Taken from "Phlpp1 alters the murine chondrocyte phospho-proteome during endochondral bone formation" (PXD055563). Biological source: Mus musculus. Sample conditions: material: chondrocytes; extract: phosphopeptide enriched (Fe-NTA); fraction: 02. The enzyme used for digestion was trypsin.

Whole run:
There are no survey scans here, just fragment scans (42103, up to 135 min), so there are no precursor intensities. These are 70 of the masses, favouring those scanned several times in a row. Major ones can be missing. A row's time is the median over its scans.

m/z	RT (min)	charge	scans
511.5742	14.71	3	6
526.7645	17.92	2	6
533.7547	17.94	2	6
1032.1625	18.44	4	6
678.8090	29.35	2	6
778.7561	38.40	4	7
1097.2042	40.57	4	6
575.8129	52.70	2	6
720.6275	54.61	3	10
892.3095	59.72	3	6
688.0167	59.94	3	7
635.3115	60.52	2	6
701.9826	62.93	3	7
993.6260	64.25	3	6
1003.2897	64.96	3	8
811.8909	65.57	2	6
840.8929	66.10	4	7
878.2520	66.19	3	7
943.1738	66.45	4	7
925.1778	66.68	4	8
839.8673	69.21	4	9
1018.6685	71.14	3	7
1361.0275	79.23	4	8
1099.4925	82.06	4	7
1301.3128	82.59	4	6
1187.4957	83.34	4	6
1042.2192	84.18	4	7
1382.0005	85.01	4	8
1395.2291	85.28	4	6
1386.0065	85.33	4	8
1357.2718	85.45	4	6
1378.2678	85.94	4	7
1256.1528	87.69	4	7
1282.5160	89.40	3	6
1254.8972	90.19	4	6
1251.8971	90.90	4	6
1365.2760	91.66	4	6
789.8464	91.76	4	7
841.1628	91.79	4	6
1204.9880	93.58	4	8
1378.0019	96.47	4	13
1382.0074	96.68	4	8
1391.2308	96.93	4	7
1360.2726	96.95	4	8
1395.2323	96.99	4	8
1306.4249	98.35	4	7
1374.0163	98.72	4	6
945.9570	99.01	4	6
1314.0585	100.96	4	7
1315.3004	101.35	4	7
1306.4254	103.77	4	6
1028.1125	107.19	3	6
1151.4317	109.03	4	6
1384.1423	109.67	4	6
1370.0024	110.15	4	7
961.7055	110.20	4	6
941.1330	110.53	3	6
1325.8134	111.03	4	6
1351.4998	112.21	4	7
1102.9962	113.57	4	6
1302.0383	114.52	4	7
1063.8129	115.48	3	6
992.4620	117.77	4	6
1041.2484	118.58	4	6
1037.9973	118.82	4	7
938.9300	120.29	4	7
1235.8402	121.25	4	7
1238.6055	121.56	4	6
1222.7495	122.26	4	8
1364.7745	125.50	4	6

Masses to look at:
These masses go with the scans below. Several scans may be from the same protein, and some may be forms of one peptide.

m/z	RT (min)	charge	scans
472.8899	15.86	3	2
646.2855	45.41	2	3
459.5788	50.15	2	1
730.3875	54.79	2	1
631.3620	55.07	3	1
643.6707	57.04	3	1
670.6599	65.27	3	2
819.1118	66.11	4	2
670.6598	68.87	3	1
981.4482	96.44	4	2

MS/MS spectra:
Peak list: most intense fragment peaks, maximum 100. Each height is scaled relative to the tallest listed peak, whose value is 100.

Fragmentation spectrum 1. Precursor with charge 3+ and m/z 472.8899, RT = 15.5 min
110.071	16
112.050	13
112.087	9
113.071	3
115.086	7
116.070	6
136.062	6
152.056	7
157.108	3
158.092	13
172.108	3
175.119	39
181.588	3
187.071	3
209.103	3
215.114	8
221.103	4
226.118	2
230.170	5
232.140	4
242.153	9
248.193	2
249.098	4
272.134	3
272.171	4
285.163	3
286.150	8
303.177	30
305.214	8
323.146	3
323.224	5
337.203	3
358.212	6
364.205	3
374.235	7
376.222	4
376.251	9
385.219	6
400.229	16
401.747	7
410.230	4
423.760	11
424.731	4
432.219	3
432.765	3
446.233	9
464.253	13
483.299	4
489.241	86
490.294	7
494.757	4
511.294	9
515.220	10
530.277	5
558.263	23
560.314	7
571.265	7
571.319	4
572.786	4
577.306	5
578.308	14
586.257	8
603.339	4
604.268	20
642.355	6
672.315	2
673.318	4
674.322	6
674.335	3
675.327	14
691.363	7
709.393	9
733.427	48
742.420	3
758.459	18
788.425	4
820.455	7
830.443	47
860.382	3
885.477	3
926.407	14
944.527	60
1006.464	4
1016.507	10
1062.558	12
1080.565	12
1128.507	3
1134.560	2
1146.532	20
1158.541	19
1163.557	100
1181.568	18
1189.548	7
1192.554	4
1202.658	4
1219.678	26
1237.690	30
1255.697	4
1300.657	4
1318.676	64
Ranking:
1) (tmtpro)-ANS(ph)RDGEAGR (firm)
Interpreted peaks: 175.119 y1, 232.140 y2, 303.177 y3, 432.219 y4, 489.241 y5, 604.268 y6, 376.251 b1, 490.294 b2, 157.108 y1-18, 158.092 y1-17, 215.114 y2-17, 286.150 y3-17, 586.257 y6-18, 358.212 b4-98^2, 830.443 b5-98, 1016.507 b7-98, 572.786 b9-98^2, 112.087 imm. R-17, 305.214 cleaved tag

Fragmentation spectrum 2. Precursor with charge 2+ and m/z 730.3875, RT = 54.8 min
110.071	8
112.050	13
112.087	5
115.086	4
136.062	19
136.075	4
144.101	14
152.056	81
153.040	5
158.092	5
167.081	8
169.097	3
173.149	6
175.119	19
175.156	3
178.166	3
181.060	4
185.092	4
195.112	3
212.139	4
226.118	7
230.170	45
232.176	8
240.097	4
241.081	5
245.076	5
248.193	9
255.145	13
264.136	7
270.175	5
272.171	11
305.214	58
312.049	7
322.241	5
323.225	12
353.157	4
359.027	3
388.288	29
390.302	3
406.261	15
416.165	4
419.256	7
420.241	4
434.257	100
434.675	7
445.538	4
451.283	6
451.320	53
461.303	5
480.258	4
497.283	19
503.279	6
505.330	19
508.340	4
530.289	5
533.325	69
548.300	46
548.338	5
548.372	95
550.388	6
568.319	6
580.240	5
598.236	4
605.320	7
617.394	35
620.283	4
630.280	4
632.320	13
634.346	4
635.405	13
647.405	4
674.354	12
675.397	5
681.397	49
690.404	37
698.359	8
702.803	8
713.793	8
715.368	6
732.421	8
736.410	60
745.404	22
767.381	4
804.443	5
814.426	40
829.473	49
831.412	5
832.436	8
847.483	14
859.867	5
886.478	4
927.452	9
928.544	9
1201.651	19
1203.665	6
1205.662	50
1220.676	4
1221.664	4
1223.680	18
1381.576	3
Ranking:
1) (tmtpro)-EVPDS(ph)PK(tmtpro) (firm)
Interpreted peaks: 451.320 y1, 548.372 y2, 715.368 y3, 927.452 y5, 434.257 b1, 533.325 b2, 745.404 b4, 617.394 y3-98, 732.421 y4-98, 829.473 y5-98, 928.544 y6-98, 814.426 b5-98, 406.261 a1, 505.330 a2, 681.397 parent-98^2, 305.214 cleaved tag

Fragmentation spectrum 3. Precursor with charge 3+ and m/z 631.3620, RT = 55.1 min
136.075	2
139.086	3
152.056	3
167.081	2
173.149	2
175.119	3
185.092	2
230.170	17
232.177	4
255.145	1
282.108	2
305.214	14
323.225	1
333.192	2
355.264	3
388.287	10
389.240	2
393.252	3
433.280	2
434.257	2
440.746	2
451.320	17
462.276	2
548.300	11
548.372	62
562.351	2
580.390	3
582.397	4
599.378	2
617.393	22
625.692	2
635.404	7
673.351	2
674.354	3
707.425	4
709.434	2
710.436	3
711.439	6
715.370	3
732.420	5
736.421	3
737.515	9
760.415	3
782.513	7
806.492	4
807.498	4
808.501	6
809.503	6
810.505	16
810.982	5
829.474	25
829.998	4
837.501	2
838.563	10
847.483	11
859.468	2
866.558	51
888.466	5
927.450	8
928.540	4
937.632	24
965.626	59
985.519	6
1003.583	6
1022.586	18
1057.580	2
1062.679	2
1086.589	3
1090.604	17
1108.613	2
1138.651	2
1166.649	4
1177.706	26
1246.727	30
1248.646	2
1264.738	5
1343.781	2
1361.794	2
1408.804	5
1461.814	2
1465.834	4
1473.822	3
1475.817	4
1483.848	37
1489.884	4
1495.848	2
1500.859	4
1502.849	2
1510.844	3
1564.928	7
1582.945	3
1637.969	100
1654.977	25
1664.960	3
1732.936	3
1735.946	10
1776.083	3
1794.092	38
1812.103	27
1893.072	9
Against scan 2, the neutral mass is about 432.30 Da heavier. The peaks in common include scan 2's y1, y2, y3 and y5. Shifted by that mass: that scan's b1 to 866.558 (b2 here), b2 to 965.626 (b3 here), b4 to 1177.706 (b5 here).
Ranking:
1) (tmtpro)-K(tmtpro)EVPDS(ph)PK(tmtpro) (firm)
Interpreted peaks: 451.320 y1, 548.372 y2, 715.370 y3, 927.450 y5, 737.515 b1, 866.558 b2, 965.626 b3, 1062.679 b4, 1177.706 b5, 617.393 y3-98, 732.420 y4-98, 829.474 y5-98, 928.540 y6-98, 1057.580 y7-98, 1246.727 b6-98, 1343.781 b7-98, 838.563 a2, 937.632 a3, 625.692 parent-17^3, 305.214 cleaved tag

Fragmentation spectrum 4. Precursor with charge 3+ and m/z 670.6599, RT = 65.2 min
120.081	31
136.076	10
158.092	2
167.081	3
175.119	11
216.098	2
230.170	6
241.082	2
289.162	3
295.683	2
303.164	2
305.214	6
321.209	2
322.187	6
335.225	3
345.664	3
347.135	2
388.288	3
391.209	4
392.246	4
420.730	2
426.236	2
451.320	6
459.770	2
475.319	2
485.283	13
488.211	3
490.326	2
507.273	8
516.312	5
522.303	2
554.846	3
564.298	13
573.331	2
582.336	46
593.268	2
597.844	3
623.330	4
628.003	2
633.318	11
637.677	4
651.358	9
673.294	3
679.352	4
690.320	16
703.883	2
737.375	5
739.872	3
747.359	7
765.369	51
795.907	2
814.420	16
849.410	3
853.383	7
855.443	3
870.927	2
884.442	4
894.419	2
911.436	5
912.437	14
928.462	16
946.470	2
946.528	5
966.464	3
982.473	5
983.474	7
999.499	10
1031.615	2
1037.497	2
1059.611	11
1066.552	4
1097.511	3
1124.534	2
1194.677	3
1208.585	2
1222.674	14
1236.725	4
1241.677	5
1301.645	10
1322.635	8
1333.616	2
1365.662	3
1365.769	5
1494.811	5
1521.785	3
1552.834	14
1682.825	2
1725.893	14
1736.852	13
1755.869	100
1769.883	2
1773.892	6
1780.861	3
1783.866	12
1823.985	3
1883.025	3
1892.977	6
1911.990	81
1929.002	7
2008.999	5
Ranking:
1) (tmtpro)-ERPTSAIYPSDS(ph)FR (firm)
Interpreted peaks: 175.119 y1, 322.187 y2, 295.683 b2^2, 946.528 b6, 1059.611 b7, 1222.674 b8, 703.883 b10^2, 1521.785 b11, 158.092 y1-17, 391.209 y3-98, 593.268 y5-98, 690.320 y6-98, 345.664 y6-98^2, 853.383 y7-98, 966.464 y8-98, 1037.497 y9-98, 1124.534 y10-98, 1322.635 y12-98, 739.872 y13-98^2, 573.331 b2-17, 651.358 b9-18^2, 795.907 b12-98^2, 1031.615 a7, 1194.677 a8, 120.081 imm. F, 136.076 imm. Y, 305.214 cleaved tag

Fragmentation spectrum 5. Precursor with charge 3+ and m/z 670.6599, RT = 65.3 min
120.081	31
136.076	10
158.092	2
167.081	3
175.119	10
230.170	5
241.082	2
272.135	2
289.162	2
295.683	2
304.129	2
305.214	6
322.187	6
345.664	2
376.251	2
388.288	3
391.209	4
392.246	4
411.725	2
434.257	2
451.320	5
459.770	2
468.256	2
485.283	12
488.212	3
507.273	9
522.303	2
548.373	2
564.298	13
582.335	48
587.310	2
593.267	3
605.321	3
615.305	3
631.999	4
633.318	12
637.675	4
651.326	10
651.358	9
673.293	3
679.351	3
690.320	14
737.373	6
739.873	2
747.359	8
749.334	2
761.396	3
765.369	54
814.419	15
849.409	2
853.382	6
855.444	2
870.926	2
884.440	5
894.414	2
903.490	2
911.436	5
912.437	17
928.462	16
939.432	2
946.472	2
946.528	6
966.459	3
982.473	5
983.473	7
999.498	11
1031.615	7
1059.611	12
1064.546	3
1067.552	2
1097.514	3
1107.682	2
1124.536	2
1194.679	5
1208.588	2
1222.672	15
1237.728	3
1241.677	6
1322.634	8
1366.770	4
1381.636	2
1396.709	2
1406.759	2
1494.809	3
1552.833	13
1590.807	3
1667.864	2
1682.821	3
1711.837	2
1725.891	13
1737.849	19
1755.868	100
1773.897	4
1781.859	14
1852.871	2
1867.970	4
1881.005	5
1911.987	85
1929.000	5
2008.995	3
The same precursor as scan 4 and at about the same time. Recurring here: that scan's b2^2, b6, b7, b8, y1 and y2.
Ranking:
1) (tmtpro)-ERPTSAIYPSDS(ph)FR (firm)
Interpreted peaks: 175.119 y1, 322.187 y2, 434.257 b1, 295.683 b2^2, 946.528 b6, 1059.611 b7, 1222.672 b8, 1406.759 b10, 761.396 b11^2, 158.092 y1-17, 391.209 y3-98, 593.267 y5-98, 690.320 y6-98, 345.664 y6-98^2, 853.382 y7-98, 966.459 y8-98, 1124.536 y10-98, 1322.634 y12-98, 739.873 y13-98^2, 651.358 b9-18^2, 1590.807 b12-98, 1031.615 a7, 1194.679 a8, 120.081 imm. F, 136.076 imm. Y, 305.214 cleaved tag

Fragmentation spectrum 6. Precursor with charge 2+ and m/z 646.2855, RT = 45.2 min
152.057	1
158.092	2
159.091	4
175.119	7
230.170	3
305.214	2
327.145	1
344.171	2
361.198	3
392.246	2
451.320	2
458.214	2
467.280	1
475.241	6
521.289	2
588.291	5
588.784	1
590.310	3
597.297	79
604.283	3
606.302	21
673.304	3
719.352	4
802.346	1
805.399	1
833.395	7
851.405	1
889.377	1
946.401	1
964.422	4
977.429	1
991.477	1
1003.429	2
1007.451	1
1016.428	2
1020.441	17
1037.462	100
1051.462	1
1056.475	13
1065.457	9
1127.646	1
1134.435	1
Ranking:
1) (tmtpro)-SES(ph)ENWR (firm)
Interpreted peaks: 175.119 y1, 361.198 y2, 475.241 y3, 604.283 y4, 392.246 b1, 521.289 b2, 158.092 y1-17, 344.171 y2-17, 458.214 y3-17, 673.304 y5-98, 802.346 y6-98, 590.310 b3-98, 719.352 b4-98, 833.395 b5-98, 597.297 parent-98^2, 159.091 imm. W, 305.214 cleaved tag

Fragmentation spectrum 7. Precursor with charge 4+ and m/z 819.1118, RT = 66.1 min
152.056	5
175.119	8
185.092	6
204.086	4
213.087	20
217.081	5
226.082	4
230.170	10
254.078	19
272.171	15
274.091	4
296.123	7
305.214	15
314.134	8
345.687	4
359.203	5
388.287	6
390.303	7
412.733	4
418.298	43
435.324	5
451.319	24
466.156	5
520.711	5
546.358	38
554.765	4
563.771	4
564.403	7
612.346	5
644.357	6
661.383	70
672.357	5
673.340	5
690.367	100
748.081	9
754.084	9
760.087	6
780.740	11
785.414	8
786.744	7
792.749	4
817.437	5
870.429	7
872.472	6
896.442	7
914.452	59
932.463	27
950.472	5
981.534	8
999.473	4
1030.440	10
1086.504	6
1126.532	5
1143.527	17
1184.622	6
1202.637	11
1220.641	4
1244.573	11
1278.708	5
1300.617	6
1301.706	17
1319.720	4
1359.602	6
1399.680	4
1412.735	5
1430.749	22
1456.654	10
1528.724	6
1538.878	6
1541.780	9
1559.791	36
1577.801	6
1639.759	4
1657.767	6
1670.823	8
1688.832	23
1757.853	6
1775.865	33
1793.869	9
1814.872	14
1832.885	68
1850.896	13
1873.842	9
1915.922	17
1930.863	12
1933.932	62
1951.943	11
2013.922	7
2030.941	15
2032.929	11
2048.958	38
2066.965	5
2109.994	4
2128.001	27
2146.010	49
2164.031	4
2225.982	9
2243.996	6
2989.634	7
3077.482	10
Ranking:
1) (tmtpro)-LQDSS(ph)DPDTGSEEEVSSRLS(ph)PPHSPR (tentative)
2) (tmtpro)-LQDS(ph)SDPDTGSEEEVSSRLS(ph)PPHSPR (tentative)
These differ only in where the modification sits.
Interpreted peaks, taking the likeliest candidate: 175.119 y1, 272.171 y2, 359.203 y3, 690.367 y6, 345.687 y6^2, 1300.617 y11, 1399.680 y12, 1528.724 y13, 1657.767 y14, 1873.842 y16, 1930.863 y17, 2243.996 y20, 418.298 b1, 546.358 b2, 661.383 b3, 1030.440 b6, 672.357 y6-18, 673.340 y6-17, 872.472 y8-98, 1202.637 y11-98, 1301.706 y12-98, 1430.749 y13-98, 1559.791 y14-98, 1639.759 y14-18, 1688.832 y15-98, 1775.865 y16-98, 1832.885 y17-98, 1933.932 y18-98, 2048.958 y19-98, 2146.010 y20-98, 2225.982 y20-18, 644.357 b3-17, 817.437 b5-98, 932.463 b6-98, 390.303 a1, 185.092 internal-SP, 213.087 internal-DP, 217.081 internal-DT, 296.123 internal-PDT-18, 314.134 internal-PDT, 305.214 cleaved tag

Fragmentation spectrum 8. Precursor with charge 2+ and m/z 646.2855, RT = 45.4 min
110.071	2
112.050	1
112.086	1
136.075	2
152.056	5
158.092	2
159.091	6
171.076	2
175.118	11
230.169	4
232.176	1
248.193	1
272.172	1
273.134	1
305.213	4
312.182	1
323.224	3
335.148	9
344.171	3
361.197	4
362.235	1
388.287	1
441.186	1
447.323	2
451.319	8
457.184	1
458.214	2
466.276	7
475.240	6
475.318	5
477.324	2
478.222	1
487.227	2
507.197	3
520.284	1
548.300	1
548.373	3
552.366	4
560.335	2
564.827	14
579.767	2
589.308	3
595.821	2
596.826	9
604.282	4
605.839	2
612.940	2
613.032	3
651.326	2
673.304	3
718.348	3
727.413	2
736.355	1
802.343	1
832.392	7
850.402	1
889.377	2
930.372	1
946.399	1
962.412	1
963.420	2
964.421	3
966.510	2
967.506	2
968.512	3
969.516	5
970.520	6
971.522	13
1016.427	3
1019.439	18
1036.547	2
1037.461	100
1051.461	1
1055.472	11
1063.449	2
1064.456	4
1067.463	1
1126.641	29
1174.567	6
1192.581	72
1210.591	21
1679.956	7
The same precursor as scan 6 and at about the same time. Recurring here: scan 6's y1, y2, y3 and y4.
Ranking:
1) (tmtpro)-SES(ph)ENWR (fair)
2) (tmtpro)-S(ph)ESENWR (speculative)
These differ only in where the modification sits.
Interpreted peaks, taking the likeliest candidate: 175.118 y1, 361.197 y2, 475.240 y3, 604.282 y4, 158.092 y1-17, 344.171 y2-17, 458.214 y3-17, 673.304 y5-98, 802.343 y6-98, 112.086 imm. R-17, 159.091 imm. W, 305.213 cleaved tag

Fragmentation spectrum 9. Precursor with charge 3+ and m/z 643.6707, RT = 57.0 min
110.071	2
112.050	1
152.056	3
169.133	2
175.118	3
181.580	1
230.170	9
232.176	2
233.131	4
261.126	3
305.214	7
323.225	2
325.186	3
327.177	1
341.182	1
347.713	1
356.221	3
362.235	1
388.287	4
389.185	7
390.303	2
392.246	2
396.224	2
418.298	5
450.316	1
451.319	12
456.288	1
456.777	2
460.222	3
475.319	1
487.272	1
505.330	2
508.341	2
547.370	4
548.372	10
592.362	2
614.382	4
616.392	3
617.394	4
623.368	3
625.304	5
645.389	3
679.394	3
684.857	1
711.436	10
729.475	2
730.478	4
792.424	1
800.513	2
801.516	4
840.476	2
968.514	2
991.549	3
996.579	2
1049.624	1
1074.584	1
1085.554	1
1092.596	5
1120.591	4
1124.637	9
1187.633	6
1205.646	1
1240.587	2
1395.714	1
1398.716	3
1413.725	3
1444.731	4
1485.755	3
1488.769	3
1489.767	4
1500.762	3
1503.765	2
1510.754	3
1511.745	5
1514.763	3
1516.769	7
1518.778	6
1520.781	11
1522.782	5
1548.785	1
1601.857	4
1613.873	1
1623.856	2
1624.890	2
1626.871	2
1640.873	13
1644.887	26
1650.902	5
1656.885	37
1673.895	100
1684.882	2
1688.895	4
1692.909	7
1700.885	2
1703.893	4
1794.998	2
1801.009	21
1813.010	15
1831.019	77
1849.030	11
Ranking:
1) (tmtpro)-LSSSSS(ph)REPYK(tmtpro) (tentative)
2) (tmtpro)-LSSSS(ph)SREPYK(tmtpro) (tentative)
These differ only in where the modification sits.
Interpreted peaks, taking the likeliest candidate: 451.319 y1, 614.382 y2, 711.436 y3, 356.221 y3^2, 840.476 y4, 996.579 y5, 418.298 b1, 505.330 b2, 592.362 b3, 679.394 b4, 1413.725 y10-98, 991.549 b7-98, 1120.591 b8-98, 390.303 a1, 305.214 cleaved tag

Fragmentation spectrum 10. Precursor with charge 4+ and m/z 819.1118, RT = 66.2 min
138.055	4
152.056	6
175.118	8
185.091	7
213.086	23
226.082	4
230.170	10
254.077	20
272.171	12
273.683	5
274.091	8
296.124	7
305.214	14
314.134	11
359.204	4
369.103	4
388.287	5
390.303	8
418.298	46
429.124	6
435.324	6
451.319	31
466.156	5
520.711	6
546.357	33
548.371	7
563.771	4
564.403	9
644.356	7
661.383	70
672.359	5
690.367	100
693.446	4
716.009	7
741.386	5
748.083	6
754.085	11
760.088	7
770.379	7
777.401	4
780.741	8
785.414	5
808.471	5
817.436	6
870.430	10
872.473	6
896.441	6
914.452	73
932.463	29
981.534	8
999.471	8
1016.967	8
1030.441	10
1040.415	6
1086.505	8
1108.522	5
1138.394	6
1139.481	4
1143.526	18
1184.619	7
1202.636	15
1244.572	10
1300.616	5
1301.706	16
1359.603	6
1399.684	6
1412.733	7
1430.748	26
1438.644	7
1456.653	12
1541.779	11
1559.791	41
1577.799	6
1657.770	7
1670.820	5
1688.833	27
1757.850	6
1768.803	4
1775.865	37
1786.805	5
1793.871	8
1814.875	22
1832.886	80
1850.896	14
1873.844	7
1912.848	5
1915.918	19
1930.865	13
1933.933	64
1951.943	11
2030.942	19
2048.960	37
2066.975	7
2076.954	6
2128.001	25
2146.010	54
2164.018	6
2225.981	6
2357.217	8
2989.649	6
Ranking:
1) (tmtpro)-LQDSS(ph)DPDTGSEEEVSSRLS(ph)PPHSPR (speculative)
2) (tmtpro)-LQDS(ph)SDPDTGSEEEVSSRLS(ph)PPHSPR (speculative)
3) (tmtpro)-LQDSS(ph)DPDTGSEEEVSS(ph)RLSPPHSPR (speculative)
4) (tmtpro)-LQDSS(ph)DPDTGSEEEVS(ph)SRLSPPHSPR (speculative)
These differ only in where the modification sits.
Interpreted peaks, taking the likeliest candidate: 175.118 y1, 272.171 y2, 359.204 y3, 690.367 y6, 1300.616 y11, 1399.684 y12, 1657.770 y14, 1786.805 y15, 1873.844 y16, 1930.865 y17, 418.298 b1, 546.357 b2, 661.383 b3, 1030.441 b6, 672.359 y6-18, 872.473 y8-98, 1202.636 y11-98, 1301.706 y12-98, 1430.748 y13-98, 1559.791 y14-98, 1688.833 y15-98, 1768.803 y15-18, 1775.865 y16-98, 1832.886 y17-98, 1912.848 y17-18, 1933.933 y18-98, 2048.960 y19-98, 2146.010 y20-98, 2225.981 y20-18, 644.356 b3-17, 817.436 b5-98, 932.463 b6-98, 390.303 a1, 185.091 internal-SP, 213.086 internal-DP, 296.124 internal-PDT-18, 314.134 internal-PDT, 305.214 cleaved tag

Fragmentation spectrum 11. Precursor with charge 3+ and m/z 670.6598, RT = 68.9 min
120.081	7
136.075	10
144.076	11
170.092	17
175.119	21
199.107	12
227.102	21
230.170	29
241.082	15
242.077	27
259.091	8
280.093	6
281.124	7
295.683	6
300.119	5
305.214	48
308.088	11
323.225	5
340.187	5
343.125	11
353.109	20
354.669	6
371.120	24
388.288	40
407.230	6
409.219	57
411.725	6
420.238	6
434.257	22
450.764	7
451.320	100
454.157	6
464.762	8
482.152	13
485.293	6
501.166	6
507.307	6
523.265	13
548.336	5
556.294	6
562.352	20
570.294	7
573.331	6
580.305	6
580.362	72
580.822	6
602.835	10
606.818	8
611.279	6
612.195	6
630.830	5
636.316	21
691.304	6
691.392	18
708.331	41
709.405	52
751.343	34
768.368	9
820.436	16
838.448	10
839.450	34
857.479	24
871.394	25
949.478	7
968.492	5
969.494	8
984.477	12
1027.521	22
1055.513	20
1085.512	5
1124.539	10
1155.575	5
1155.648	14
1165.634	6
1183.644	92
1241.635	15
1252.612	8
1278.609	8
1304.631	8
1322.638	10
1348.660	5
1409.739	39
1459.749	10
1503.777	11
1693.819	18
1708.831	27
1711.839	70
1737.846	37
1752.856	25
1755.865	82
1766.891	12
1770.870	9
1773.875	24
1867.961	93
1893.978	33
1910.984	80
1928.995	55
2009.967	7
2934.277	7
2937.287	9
Same precursor as scan 5, but 4 min later. A modification may sit on another residue here, which would move the fragments between the two sites. Recurring here: scan 5's b1, b2^2 and y1.
Ranking:
1) (tmtpro)-ERPTS(ph)AIYPSDSFR (good)
2) (tmtpro)-ERPT(ph)SAIYPSDSFR (speculative)
These differ only in where the modification sits.
Interpreted peaks, taking the likeliest candidate: 175.119 y1, 409.219 y3, 611.279 y5, 708.331 y6, 354.669 y6^2, 871.394 y7, 984.477 y8, 1055.513 y9, 434.257 b1, 295.683 b2^2, 570.294 b7^2, 691.304 y6-17, 1124.539 y10-98, 1322.638 y12-98, 573.331 b2-17, 857.479 b5-98, 464.762 b6-98^2, 602.835 b8-98^2, 1503.777 b11-98, 2009.967 parent, 120.081 imm. F, 136.075 imm. Y, 305.214 cleaved tag

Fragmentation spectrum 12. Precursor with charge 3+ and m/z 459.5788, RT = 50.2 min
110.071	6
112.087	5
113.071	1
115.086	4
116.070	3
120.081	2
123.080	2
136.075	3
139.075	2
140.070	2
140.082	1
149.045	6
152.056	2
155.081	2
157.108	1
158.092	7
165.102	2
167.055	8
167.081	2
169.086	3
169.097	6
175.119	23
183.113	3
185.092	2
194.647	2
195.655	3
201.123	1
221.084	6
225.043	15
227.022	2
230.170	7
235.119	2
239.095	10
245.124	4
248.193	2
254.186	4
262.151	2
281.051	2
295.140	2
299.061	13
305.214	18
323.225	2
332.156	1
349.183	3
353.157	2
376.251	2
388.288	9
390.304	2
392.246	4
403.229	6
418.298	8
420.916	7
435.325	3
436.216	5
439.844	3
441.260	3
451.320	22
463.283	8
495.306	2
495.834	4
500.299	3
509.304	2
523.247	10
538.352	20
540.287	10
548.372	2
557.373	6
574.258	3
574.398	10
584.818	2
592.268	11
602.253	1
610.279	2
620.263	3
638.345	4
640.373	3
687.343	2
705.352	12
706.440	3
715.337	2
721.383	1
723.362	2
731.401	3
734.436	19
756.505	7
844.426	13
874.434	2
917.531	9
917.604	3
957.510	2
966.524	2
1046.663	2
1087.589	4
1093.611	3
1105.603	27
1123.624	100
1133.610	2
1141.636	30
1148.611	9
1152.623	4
Ranking:
1) (tmtpro)-IRLS(ph)SSSSR (firm)
Interpreted peaks: 175.119 y1, 262.151 y2, 349.183 y3, 436.216 y4, 523.247 y5, 418.298 b1, 574.398 b2, 157.108 y1-18, 158.092 y1-17, 245.124 y2-17, 332.156 y3-17, 592.268 y6-98, 705.352 y7-98, 557.373 b2-17, 756.505 b4-98, 509.304 b7-98^2, 390.304 a1, 112.087 imm. R-17, 305.214 cleaved tag

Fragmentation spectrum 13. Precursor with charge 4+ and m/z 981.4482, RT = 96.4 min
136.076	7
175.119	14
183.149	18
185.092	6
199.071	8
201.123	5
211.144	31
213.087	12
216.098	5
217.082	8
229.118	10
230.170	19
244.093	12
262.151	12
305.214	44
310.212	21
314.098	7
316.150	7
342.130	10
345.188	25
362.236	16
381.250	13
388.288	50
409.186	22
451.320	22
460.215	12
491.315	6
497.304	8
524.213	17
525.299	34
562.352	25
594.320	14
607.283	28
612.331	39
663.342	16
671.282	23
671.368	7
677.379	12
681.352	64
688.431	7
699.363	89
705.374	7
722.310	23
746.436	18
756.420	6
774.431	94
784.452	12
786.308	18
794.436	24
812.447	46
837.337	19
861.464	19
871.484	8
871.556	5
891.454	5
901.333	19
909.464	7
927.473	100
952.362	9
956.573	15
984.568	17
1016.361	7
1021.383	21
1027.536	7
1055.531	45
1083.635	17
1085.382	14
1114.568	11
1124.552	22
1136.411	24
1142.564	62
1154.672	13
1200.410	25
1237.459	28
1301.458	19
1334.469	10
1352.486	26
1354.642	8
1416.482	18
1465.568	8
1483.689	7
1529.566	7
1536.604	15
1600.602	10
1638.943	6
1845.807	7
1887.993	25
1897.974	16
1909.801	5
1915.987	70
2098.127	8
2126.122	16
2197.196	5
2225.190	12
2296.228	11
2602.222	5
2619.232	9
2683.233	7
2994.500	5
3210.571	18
Ranking:
1) (tmtpro)-GYSSLDQSPDEK(tmtpro)PLVALDTDS(ph)DDDFDM(ox)SR (firm)
Interpreted peaks: 175.119 y1, 262.151 y2, 409.186 y3, 524.213 y4, 671.282 y5, 786.308 y6, 901.333 y7, 1016.361 y8, 362.236 b1, 525.299 b2, 612.331 b3, 699.363 b4, 812.447 b5, 927.473 b6, 1055.531 b7, 1142.564 b8, 1354.642 b10, 1483.689 b11, 1915.987 b12, 2126.122 b14, 2225.190 b15, 2296.228 b16, 345.188 y3-64, 460.215 y4-64, 607.283 y5-64, 722.310 y6-64, 837.337 y7-64, 952.362 y8-64, 1085.382 y9-98, 1200.410 y10-98, 1301.458 y11-98, 1416.482 y12-98, 1529.566 y13-98, 1600.602 y14-98, 1909.801 y17-98, 2683.233 y21-98, 594.320 b3-18, 681.352 b4-18, 794.436 b5-18, 909.464 b6-18, 1124.552 b8-18, 1897.974 b12-18, 497.304 a2, 671.368 a4, 784.452 a5, 1027.536 a7, 1114.568 a8, 1887.993 a12, 2098.127 a14, 2197.196 a15, 183.149 internal-PL-28, 185.092 internal-SP, 199.071 internal-DT-18, 201.123 internal-SL, 211.144 internal-PL, 213.087 internal-PD, 216.098 internal-QS, 217.082 internal-DT, 229.118 internal-LD, 244.093 internal-DQ, 310.212 internal-PLV, 316.150 internal-SLD, 342.130 internal-PDE, 381.250 internal-PLVA, 562.352 internal-EK(tmtpro), 677.379 internal-DEK(tmtpro), 774.431 internal-PDEK(tmtpro), 871.484 internal-PDEK(tmtpro)P, 984.568 internal-PDEK(tmtpro)PL, 136.076 imm. Y, 305.214 cleaved tag

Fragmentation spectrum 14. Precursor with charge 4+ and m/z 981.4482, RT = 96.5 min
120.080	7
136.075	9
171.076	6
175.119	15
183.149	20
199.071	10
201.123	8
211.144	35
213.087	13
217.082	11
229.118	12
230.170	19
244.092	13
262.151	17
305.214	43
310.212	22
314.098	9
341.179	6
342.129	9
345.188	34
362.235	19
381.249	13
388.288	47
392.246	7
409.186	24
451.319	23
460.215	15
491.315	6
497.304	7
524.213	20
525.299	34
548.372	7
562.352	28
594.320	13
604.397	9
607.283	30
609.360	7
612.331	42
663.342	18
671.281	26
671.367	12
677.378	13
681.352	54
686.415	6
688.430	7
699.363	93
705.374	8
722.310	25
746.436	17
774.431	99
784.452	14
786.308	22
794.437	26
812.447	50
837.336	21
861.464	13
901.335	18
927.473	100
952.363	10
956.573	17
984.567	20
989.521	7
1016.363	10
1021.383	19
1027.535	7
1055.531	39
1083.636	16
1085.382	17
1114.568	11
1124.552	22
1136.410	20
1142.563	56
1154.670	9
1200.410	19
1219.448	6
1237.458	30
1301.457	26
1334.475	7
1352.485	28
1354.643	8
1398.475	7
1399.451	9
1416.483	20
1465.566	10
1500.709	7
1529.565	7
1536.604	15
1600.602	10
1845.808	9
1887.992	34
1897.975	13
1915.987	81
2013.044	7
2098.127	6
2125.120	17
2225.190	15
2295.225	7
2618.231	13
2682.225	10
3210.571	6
Same precursor as scan 13 and at about the same time. The peaks in common include scan 13's y1, y2, y3, y4, y5, y6, y7 and y8.
Ranking:
1) (tmtpro)-GYSSLDQSPDEK(tmtpro)PLVALDTDS(ph)DDDFDM(ox)SR (firm)
Interpreted peaks: 175.119 y1, 262.151 y2, 409.186 y3, 524.213 y4, 671.281 y5, 786.308 y6, 901.335 y7, 1016.363 y8, 362.235 b1, 525.299 b2, 612.331 b3, 699.363 b4, 812.447 b5, 927.473 b6, 1055.531 b7, 1142.563 b8, 1354.643 b10, 1915.987 b12, 2013.044 b13, 2225.190 b15, 345.188 y3-64, 460.215 y4-64, 607.283 y5-64, 722.310 y6-64, 837.336 y7-64, 952.363 y8-64, 1085.382 y9-98, 1200.410 y10-98, 1301.457 y11-98, 1416.483 y12-98, 1529.565 y13-98, 1600.602 y14-98, 594.320 b3-18, 681.352 b4-18, 794.437 b5-18, 1124.552 b8-18, 1897.975 b12-18, 497.304 a2, 671.367 a4, 784.452 a5, 1027.535 a7, 1114.568 a8, 1887.992 a12, 183.149 internal-PL-28, 199.071 internal-DT-18, 201.123 internal-SL, 211.144 internal-PL, 213.087 internal-PD, 217.082 internal-DT, 229.118 internal-LD, 244.092 internal-DQ, 310.212 internal-PLV, 342.129 internal-PDE, 381.249 internal-PLVA, 562.352 internal-EK(tmtpro), 609.360 internal-PLVALD, 677.378 internal-DEK(tmtpro), 774.431 internal-PDEK(tmtpro), 984.567 internal-PDEK(tmtpro)PL, 120.080 imm. F, 136.075 imm. Y, 305.214 cleaved tag

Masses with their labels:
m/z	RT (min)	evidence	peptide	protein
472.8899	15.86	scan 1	(tmtpro)-ANS(ph)RDGEAGR	Arhgef2
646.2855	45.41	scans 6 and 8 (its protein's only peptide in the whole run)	(tmtpro)-SES(ph)ENWR	Gigyf2 (rests on one peptide)
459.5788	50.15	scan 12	(tmtpro)-IRLS(ph)SSSSR	Ythdc1
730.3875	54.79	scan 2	(tmtpro)-EVPDS(ph)PK(tmtpro)	Hmces
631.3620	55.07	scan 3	(tmtpro)-K(tmtpro)EVPDS(ph)PK(tmtpro)	Hmces
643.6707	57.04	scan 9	(tmtpro)-LSSSSS(ph)REPYK(tmtpro) (site uncertain)	Ythdc1
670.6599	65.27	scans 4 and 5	(tmtpro)-ERPTSAIYPSDS(ph)FR	Arhgef2
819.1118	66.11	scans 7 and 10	(tmtpro)-LQDSS(ph)DPDTGSEEEVSSRLS(ph)PPHSPR (site uncertain)	Arhgef2
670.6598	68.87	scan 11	(tmtpro)-ERPTS(ph)AIYPSDSFR (site uncertain)	Arhgef2
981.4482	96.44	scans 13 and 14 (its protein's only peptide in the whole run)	(tmtpro)-GYSSLDQSPDEK(tmtpro)PLVALDTDS(ph)DDDFDM(ox)SR	Fam219a (rests on one peptide)

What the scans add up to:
- Scans 1, 4, 5, 7 and 11: 3 peptides of Rho guanine nucleotide exchange factor 2 (Arhgef2, Q60875). These scans cover residues 118-131, 779-788 and 936-961 of its 985 residues. Scan 10 may belong here too.
- Scans 2 and 3: 2 peptides of Abasic site processing protein HMCES (Hmces, Q8R1M0). These scans cover residues 297-304 of its 353 residues.
- Scans 9 and 12: 2 peptides of YTH domain-containing protein 1 (Ythdc1, E9Q5K9). These scans cover residues 115-127 of its 736 residues.